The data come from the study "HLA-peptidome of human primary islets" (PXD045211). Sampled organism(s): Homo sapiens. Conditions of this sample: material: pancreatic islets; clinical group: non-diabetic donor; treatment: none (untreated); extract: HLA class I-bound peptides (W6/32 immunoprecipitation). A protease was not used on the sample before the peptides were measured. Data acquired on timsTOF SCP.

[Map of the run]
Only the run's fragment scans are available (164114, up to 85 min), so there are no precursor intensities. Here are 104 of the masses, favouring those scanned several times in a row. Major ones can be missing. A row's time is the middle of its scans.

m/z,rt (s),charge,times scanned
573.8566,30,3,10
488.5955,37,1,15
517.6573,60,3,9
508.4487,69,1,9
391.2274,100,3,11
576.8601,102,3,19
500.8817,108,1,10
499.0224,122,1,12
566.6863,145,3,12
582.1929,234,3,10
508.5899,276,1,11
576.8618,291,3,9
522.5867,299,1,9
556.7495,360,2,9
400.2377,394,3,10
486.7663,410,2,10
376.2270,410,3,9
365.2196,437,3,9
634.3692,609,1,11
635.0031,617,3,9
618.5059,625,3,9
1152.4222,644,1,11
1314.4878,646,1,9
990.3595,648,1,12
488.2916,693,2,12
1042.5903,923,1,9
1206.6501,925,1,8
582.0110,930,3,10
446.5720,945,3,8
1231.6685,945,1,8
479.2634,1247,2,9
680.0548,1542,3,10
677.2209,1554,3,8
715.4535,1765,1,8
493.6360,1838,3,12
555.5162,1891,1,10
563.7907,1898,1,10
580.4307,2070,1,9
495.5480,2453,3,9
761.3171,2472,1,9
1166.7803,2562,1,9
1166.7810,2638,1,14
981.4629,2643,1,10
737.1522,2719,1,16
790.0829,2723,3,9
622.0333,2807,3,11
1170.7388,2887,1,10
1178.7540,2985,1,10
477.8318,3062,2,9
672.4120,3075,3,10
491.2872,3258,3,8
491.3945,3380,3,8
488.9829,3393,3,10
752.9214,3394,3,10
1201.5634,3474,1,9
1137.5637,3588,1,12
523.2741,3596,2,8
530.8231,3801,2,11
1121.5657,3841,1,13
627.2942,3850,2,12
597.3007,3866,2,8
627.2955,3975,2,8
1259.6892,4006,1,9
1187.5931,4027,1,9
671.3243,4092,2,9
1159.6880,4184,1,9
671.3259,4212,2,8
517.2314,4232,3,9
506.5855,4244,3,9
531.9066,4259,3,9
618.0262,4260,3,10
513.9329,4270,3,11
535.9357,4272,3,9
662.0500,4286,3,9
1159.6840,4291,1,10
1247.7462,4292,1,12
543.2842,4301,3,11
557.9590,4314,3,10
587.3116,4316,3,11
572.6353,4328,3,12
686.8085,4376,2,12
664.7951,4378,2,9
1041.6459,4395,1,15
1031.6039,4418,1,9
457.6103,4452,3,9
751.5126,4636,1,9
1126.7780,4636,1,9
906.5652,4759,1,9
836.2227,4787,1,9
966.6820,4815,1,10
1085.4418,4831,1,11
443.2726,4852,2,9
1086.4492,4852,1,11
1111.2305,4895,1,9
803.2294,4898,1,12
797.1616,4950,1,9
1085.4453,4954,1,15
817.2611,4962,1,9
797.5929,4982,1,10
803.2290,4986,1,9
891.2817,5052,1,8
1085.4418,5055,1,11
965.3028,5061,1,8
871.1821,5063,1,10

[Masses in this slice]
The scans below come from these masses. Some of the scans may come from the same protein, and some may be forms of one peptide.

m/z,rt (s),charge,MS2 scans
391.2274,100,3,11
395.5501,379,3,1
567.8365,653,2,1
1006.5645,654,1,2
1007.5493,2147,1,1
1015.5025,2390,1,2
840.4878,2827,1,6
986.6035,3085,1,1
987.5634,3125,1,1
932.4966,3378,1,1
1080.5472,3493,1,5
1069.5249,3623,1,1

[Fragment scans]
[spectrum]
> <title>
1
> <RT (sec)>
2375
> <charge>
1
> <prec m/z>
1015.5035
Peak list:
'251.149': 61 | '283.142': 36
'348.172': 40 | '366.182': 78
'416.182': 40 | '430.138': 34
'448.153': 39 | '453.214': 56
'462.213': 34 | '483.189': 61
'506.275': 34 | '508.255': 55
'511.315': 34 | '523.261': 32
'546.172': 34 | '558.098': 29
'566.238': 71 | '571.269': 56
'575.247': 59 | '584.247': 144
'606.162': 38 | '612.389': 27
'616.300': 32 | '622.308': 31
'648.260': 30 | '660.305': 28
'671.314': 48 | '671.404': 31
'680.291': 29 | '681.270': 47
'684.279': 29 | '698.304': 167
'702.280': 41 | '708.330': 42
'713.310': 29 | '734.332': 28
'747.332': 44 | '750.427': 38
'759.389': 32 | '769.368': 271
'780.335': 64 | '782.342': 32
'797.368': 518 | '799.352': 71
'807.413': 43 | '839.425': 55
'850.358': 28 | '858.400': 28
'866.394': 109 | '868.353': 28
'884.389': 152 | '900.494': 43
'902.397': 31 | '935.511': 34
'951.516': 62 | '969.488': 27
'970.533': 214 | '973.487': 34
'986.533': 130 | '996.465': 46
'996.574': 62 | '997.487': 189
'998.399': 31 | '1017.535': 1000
Peak labels:
- b2, 251.149
- b3, 366.182
- b4, 453.214
- b5, 584.247
- b6, 698.304
- b7, 797.368
- b8, 884.389
- y7-H2O, 747.332
- b5-H2O, 566.238
- b6-H2O, 680.291
- b6-NH3, 681.270
- b7-NH3, 780.335
- b8-H2O, 866.394
- a7, 769.368
- prec-H2O, 997.487
- int. DSMN, 448.153
Suggested sequence: HLDSMNVSL (prob. 99%)
From: Intermembrane lipid transfer protein VPS13C (VPS13C, Q709C8)

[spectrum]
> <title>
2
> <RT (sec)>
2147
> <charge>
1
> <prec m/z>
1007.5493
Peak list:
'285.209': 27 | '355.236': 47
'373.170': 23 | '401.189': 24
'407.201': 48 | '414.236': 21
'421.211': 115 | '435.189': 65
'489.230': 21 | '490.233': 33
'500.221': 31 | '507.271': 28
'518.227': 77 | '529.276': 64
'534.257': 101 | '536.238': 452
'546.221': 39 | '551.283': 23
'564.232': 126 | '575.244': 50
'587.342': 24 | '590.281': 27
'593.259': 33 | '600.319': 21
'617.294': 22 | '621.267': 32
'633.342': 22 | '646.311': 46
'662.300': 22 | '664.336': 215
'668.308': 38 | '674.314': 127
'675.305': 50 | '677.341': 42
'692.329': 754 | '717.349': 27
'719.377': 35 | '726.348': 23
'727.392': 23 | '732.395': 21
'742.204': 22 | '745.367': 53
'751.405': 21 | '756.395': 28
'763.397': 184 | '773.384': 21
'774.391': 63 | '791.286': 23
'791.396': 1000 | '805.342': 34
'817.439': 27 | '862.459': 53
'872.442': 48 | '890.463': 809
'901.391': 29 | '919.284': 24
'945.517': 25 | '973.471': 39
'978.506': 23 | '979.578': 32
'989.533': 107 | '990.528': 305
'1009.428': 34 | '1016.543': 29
Peak labels:
- y6, 587.342
- b3, 421.211
- b4, 536.238
- b5, 593.259
- b6, 692.329
- b7, 791.396
- b8, 890.463
- y7-H2O, 732.395
- b4-H2O, 518.227
- b5-H2O, 575.244
- b6-H2O, 674.314
- b6-NH3, 675.305
- b7-H2O, 773.384
- a6, 664.336
- a7, 763.397
- a8, 862.459
- prec-H2O, 989.533
- int. GVVV, 355.236
- int. YDGV, 435.189
Suggested sequence: KEYDGVVVV (prob. 99%)
From: NADH-ubiquinone oxidoreductase chain 6 (MT-ND6, P03923)

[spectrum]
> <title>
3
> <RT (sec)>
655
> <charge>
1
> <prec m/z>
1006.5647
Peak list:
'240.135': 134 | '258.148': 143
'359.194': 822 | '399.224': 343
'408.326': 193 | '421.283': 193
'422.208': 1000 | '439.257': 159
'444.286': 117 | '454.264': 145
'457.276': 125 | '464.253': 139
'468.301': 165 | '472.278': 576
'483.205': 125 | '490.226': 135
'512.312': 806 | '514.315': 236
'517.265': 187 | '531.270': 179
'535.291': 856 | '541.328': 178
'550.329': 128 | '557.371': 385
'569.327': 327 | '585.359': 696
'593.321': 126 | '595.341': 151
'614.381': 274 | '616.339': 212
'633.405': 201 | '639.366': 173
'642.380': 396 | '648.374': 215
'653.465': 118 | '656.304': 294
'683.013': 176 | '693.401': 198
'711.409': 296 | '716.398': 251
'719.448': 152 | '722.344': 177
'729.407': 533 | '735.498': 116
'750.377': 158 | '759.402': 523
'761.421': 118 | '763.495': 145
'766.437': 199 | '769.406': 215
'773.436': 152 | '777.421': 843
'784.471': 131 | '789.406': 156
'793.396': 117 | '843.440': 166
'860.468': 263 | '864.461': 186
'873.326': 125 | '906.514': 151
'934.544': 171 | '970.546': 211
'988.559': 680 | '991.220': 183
Peak labels:
- y4, 422.208
- y5, 535.291
- y6, 648.374
- y7, 777.421
- b3, 359.194
- b4, 472.278
- b5, 585.359
- b6, 642.380
- b7, 729.407
- b8, 860.468
- y7-H2O, 759.402
- b4-H2O, 454.264
- b7-H2O, 711.409
- b8-NH3, 843.440
- a4, 444.286
- a5, 557.371
- a6, 614.381
- prec-H2O, 988.559
- int. KE-H2O, 240.135
- int. KE, 258.148
Suggested sequence: TKELIGSMK (prob. 99%)
From: U3 small nucleolar RNA-associated protein 18 homolog (UTP18, Q9Y5J1)

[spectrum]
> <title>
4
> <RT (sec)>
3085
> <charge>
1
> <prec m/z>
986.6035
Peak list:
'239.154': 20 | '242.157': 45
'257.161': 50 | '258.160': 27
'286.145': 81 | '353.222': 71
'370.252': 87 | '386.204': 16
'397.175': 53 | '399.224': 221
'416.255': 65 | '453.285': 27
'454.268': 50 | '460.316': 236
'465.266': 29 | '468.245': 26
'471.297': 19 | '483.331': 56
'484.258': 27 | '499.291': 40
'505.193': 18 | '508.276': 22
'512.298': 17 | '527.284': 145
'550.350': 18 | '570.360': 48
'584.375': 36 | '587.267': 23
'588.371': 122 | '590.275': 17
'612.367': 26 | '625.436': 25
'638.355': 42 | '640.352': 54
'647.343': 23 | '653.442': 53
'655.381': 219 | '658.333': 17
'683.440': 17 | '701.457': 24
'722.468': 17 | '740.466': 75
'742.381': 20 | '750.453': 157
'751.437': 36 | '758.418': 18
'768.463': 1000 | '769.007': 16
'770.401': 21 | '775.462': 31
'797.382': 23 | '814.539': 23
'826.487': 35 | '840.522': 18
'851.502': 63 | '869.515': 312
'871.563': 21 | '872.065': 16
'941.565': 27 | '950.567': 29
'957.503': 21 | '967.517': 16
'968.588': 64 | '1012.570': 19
Peak labels:
- y4, 460.316
- y5, 588.371
- y6, 701.457
- y7, 814.539
- y8, 871.563
- b3, 286.145
- b4, 399.224
- b5, 527.284
- b6, 655.381
- b7, 768.463
- b8, 869.515
- y5-H2O, 570.360
- y6-H2O, 683.440
- b6-NH3, 638.355
- b7-H2O, 750.453
- b7-NH3, 751.437
- b8-H2O, 851.502
- a5, 499.291
- a7, 740.466
- prec-H2O, 968.588
- int. QK, 257.161
- int. LQK, 370.252
- int. QKIT, 471.297
- int. LLQK, 483.331
Suggested sequence: DGLLQKITV (prob. 99%)
From: von Willebrand factor A domain-containing protein 7 (VWA7, Q9Y334)

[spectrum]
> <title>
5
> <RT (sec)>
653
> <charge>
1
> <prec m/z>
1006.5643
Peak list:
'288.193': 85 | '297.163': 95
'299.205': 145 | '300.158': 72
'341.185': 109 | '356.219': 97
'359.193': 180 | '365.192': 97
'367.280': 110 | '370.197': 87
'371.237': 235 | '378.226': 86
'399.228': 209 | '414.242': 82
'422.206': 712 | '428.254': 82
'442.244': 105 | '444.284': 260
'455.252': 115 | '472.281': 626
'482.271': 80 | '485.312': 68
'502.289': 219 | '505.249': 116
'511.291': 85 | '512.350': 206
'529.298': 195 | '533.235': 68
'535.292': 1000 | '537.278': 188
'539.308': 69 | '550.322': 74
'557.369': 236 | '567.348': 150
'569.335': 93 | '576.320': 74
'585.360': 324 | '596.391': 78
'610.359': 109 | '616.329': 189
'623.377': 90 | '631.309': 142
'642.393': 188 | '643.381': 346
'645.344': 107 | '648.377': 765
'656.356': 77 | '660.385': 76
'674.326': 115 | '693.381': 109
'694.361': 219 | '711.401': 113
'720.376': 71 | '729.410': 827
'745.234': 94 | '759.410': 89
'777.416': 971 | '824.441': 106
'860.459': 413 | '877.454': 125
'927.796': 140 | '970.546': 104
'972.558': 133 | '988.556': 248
Same precursor as scan 3 and at about the same time. Shared peaks include scan 3's b5, b6, b7, b8, y4, y5, y6 and y7.
Peak labels:
- y3, 365.192
- y4, 422.206
- y5, 535.292
- y6, 648.377
- y7, 777.416
- b3, 359.193
- b4, 472.281
- b5, 585.360
- b6, 642.393
- b7, 729.410
- b8, 860.459
- y7-H2O, 759.410
- b4-NH3, 455.252
- b5-H2O, 567.348
- b7-H2O, 711.401
- a4, 444.284
- a5, 557.369
- prec-H2O, 988.556
- int. ELI, 356.219
Suggested sequence: TKELIGSMK (prob. 99%)
From: U3 small nucleolar RNA-associated protein 18 homolog (UTP18, Q9Y5J1)

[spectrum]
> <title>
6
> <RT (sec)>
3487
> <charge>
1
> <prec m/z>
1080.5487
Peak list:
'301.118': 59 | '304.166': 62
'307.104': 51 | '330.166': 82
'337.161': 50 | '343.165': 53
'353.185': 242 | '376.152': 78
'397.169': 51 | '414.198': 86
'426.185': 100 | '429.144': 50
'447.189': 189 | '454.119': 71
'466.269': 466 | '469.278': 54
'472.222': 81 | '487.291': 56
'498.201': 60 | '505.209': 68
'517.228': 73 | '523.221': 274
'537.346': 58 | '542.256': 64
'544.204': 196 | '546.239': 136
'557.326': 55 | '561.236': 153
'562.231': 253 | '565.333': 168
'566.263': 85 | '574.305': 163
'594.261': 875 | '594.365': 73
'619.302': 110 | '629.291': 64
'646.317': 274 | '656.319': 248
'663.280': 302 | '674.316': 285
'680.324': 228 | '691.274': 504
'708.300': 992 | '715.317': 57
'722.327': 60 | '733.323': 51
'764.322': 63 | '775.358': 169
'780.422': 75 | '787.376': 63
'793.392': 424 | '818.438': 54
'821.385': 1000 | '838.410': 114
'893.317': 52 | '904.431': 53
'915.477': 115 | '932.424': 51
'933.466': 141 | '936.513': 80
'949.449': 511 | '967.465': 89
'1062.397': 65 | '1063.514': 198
Peak labels:
- y4, 487.291
- y8, 933.466
- b4, 523.221
- b5, 594.261
- b6, 708.300
- b7, 821.385
- b8, 949.449
- y4-H2O, 469.278
- y6-NH3, 656.319
- y8-H2O, 915.477
- b4-H2O, 505.209
- b6-NH3, 691.274
- b8-NH3, 932.424
- a5, 566.263
- a7, 793.392
- prec-NH3, 1063.514
- int. DAN, 301.118
- int. PYD, 376.152
- int. DANI, 414.198
- int. PYDA, 447.189
- int. PYDAN, 561.236
- int. PYDANI, 674.316
Suggested sequence: FPYDANIQI (prob. 99%)
From: Intermembrane lipid transfer protein VPS13C (VPS13C, Q709C8)

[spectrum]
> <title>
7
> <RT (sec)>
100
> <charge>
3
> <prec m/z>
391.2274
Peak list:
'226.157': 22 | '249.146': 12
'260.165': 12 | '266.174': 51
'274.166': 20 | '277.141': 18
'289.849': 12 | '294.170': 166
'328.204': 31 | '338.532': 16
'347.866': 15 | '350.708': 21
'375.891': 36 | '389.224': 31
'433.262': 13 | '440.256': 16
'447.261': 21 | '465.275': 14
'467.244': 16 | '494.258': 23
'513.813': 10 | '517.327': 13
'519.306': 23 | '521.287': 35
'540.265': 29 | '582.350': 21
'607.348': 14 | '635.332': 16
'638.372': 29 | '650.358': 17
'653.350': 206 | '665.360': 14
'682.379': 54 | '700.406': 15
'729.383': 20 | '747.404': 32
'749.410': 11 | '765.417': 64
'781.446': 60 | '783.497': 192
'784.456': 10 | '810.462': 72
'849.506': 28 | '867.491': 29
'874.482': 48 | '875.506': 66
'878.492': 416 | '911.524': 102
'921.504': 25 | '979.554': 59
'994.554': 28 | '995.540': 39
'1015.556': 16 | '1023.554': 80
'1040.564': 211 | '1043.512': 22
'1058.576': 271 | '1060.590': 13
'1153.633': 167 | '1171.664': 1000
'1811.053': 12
Peak labels:
- y5, 653.350
- y6, 781.446
- y7, 878.492
- y8, 1015.556
- b2, 294.170
- b4, 519.306
- b4++, 260.165
- b5, 682.379
- b6, 810.462
- b7, 911.524
- b8, 1040.564
- y5-H2O, 635.332
- b2-NH3, 277.141
- b5-NH3, 665.360
- b7-H2O++, 447.261
- b8-NH3, 1023.554
- a2, 266.174
- prec, 1171.664
- int. PKY, 389.224
- int. PKYKTE, 747.404
Suggested sequence: RHPKYKTEL (prob. 99%)
From: mRNA decay activator protein ZFP36 (ZFP36, P26651) (or a close relative)

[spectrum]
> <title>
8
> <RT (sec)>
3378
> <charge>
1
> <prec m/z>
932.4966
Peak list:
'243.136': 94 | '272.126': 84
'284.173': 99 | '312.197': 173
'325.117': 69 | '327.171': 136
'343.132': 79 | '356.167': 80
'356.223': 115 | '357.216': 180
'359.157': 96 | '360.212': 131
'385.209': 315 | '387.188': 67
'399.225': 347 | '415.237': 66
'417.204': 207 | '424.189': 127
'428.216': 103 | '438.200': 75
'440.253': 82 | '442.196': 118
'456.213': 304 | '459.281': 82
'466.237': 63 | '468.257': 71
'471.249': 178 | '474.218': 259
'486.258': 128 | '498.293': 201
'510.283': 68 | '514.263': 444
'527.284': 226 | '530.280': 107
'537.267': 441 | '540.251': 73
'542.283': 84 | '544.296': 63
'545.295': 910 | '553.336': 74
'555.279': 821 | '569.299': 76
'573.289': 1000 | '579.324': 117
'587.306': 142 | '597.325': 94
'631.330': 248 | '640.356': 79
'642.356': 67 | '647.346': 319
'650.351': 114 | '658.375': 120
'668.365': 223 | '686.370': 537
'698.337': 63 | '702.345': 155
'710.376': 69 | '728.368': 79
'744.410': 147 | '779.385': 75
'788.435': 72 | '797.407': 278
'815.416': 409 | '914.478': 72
Peak labels:
- y3, 360.212
- y4, 459.281
- y6, 631.330
- y7, 744.410
- b4, 417.204
- b5, 474.218
- b6, 573.289
- b7, 686.370
- b8, 815.416
- y5-H2O, 498.293
- b5-H2O, 456.213
- b6-H2O, 555.279
- b7-H2O, 668.365
- b8-H2O, 797.407
- a6, 545.295
- a7, 658.375
- prec-H2O, 914.478
- int. LE, 243.136
- int. DGV, 272.126
- int. LDGV, 385.209
- int. TLDG, 387.188
- int. GVLE, 399.225
Suggested sequence: STLDGVLEV (prob. 95%)
From: Zinc transporter 6 (SLC30A6, Q6NXT4)

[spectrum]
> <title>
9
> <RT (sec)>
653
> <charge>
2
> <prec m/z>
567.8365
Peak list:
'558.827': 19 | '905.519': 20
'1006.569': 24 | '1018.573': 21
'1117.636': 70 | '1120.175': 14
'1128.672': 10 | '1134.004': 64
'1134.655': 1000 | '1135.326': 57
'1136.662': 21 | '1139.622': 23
Peak labels:
- y8, 905.519
- y9, 1006.569
- prec-H2O++, 558.827
- prec, 1134.655
Suggested sequence: KTKELIGSMK (prob. 60%)
From: U3 small nucleolar RNA-associated protein 18 homolog (UTP18, Q9Y5J1), if the peptide is right

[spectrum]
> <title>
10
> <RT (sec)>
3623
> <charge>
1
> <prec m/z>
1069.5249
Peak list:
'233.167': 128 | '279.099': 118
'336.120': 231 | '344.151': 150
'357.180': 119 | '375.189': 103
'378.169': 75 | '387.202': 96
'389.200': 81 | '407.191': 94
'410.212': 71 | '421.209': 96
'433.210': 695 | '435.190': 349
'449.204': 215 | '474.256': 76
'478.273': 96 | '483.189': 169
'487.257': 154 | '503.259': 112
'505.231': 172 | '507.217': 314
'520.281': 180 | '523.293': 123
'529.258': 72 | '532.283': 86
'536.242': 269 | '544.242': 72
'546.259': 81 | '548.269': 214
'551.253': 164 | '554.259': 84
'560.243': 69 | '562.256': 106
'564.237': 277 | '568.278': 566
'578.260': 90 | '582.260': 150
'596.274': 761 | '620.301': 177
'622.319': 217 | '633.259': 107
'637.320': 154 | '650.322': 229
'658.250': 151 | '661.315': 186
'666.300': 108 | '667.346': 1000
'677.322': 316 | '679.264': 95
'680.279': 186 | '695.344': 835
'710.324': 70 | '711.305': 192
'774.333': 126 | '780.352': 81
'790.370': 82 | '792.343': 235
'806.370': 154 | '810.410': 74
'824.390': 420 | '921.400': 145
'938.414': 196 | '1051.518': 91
Peak labels:
- y3, 375.189
- y4, 474.256
- y5, 637.320
- b4, 433.210
- b5, 596.274
- b6, 695.344
- b7, 824.390
- y3-H2O, 357.180
- y5-NH3, 620.301
- y7-NH3, 792.343
- b5-H2O, 578.260
- b6-H2O, 677.322
- b7-H2O, 806.370
- b8-NH3, 921.400
- a2, 233.167
- a5, 568.278
- a6, 667.346
- prec-H2O, 1051.518
- int. GDY, 336.120
- int. DYV, 378.169
- int. GDYV, 435.190
- int. LGDY, 449.204
- int. DYVE, 507.217
Suggested sequence: FLGDYVENL (prob. 99%)
From: Intermembrane lipid transfer protein VPS13C (VPS13C, Q709C8)

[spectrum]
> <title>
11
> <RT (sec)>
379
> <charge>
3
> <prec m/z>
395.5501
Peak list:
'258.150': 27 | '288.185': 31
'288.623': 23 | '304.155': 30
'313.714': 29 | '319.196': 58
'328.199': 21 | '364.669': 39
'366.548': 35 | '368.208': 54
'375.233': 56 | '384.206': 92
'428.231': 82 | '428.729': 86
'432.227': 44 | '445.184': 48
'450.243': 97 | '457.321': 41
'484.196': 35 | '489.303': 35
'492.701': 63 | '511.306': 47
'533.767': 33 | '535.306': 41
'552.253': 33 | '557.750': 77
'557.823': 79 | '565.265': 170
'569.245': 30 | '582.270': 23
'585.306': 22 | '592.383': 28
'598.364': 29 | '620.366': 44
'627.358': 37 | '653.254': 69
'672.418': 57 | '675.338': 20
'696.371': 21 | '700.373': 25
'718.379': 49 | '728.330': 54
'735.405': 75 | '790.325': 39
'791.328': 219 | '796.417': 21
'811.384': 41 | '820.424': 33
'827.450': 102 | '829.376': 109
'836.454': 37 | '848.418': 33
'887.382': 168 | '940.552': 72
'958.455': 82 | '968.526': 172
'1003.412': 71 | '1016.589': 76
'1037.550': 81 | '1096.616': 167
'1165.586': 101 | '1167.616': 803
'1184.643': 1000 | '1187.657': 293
Peak labels:
- y3, 319.196
- y4, 450.243
- y5, 565.265
- y6, 728.330
- y6++, 364.669
- y7, 829.376
- b4, 457.321
- b5, 620.366
- b6, 735.405
- b6++, 368.208
- y4-H2O, 432.227
- y7-H2O, 811.384
- b6-NH3, 718.379
- b7-H2O, 848.418
- a5, 592.383
- prec, 1184.643
Suggested sequence: KVKTYDMTAK (prob. 99%)
From: Intermembrane lipid transfer protein VPS13C (VPS13C, Q709C8)

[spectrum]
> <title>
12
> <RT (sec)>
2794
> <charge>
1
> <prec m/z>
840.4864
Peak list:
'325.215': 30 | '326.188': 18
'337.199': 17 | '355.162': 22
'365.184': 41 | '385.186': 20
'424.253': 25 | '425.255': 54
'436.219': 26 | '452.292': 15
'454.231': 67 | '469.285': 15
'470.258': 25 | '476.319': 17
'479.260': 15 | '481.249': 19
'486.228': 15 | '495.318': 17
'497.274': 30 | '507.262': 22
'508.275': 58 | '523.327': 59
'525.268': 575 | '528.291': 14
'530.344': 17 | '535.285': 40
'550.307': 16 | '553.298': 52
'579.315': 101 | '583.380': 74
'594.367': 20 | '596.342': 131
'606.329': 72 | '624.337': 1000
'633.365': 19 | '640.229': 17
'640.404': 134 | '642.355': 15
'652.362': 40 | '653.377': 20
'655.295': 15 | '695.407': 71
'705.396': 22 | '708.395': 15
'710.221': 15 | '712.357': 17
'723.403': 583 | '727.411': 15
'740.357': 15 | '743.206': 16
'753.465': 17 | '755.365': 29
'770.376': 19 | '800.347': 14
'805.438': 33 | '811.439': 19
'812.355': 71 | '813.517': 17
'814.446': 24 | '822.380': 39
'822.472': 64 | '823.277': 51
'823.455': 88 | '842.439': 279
Peak labels:
- y6, 583.380
- y7, 640.404
- b4, 355.162
- b5, 454.231
- b6, 525.268
- b7, 624.337
- b8, 723.403
- b5-H2O, 436.219
- b6-H2O, 507.262
- b7-H2O, 606.329
- b8-H2O, 705.396
- a6, 497.274
- a7, 596.342
- a8, 695.407
- prec-H2O, 822.472
- prec-NH3, 823.455
Suggested sequence: AEGPVAVVV (prob. 99%)
From: E3 ubiquitin-protein ligase ZNF598 (ZNF598, Q86UK7)

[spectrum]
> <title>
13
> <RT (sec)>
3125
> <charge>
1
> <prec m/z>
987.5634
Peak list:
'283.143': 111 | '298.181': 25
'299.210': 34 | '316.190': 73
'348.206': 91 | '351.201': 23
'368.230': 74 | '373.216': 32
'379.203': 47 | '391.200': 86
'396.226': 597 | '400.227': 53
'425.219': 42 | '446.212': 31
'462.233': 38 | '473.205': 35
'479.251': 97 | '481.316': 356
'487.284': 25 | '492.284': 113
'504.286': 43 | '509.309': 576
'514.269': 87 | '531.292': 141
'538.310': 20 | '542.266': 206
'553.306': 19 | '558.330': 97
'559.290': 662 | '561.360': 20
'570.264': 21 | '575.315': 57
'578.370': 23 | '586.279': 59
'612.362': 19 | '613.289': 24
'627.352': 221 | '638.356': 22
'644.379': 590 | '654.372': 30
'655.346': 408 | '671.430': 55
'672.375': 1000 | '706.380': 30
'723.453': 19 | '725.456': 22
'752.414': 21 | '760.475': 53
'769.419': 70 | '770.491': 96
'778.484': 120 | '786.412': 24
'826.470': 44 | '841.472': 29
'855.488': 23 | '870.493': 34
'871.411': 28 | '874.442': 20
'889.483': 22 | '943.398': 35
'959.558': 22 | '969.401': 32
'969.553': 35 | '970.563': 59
Peak labels:
- y3, 316.190
- y4, 479.251
- y6, 706.380
- b4, 396.226
- b5, 509.309
- b6, 672.375
- b7, 769.419
- y3-H2O, 298.181
- b4-NH3, 379.203
- b5-NH3, 492.284
- b6-H2O, 654.372
- b6-NH3, 655.346
- b7-NH3, 752.414
- a4, 368.230
- a5, 481.316
- a6, 644.379
- prec-H2O, 969.553
- int. PAN, 283.143
- int. NLY, 391.200
- int. ANLY, 462.233
- int. PANLY, 559.290
Suggested sequence: LPANLYPTV (prob. 99%)
From: Ran-binding protein 10 (RANBP10, Q6VN20)

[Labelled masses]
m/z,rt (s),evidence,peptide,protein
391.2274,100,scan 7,RHPKYKTEL,ZFP36 (or a close relative)
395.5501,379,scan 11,KVKTYDMTAK,VPS13C
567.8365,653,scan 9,KTKELIGSMK (uncertain),"UTP18, if the peptide is right"
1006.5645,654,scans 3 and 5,TKELIGSMK,UTP18
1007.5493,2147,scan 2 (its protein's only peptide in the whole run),KEYDGVVVV,MT-ND6 (rests on one peptide)
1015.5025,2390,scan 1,HLDSMNVSL,VPS13C
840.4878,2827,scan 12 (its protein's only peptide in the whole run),AEGPVAVVV,ZNF598 (rests on one peptide)
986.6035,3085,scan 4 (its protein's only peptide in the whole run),DGLLQKITV,VWA7 (rests on one peptide)
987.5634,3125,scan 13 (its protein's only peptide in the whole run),LPANLYPTV,RANBP10 (rests on one peptide)
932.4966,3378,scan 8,STLDGVLEV,SLC30A6
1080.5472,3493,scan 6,FPYDANIQI,VPS13C
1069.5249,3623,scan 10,FLGDYVENL,VPS13C

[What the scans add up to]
- Scans 1, 6, 10 and 11: 4 peptides of Intermembrane lipid transfer protein VPS13C (VPS13C, Q709C8). These scans cover residues 14-22, 1347-1355, 1462-1471 and 3041-3049 of its 3753 residues.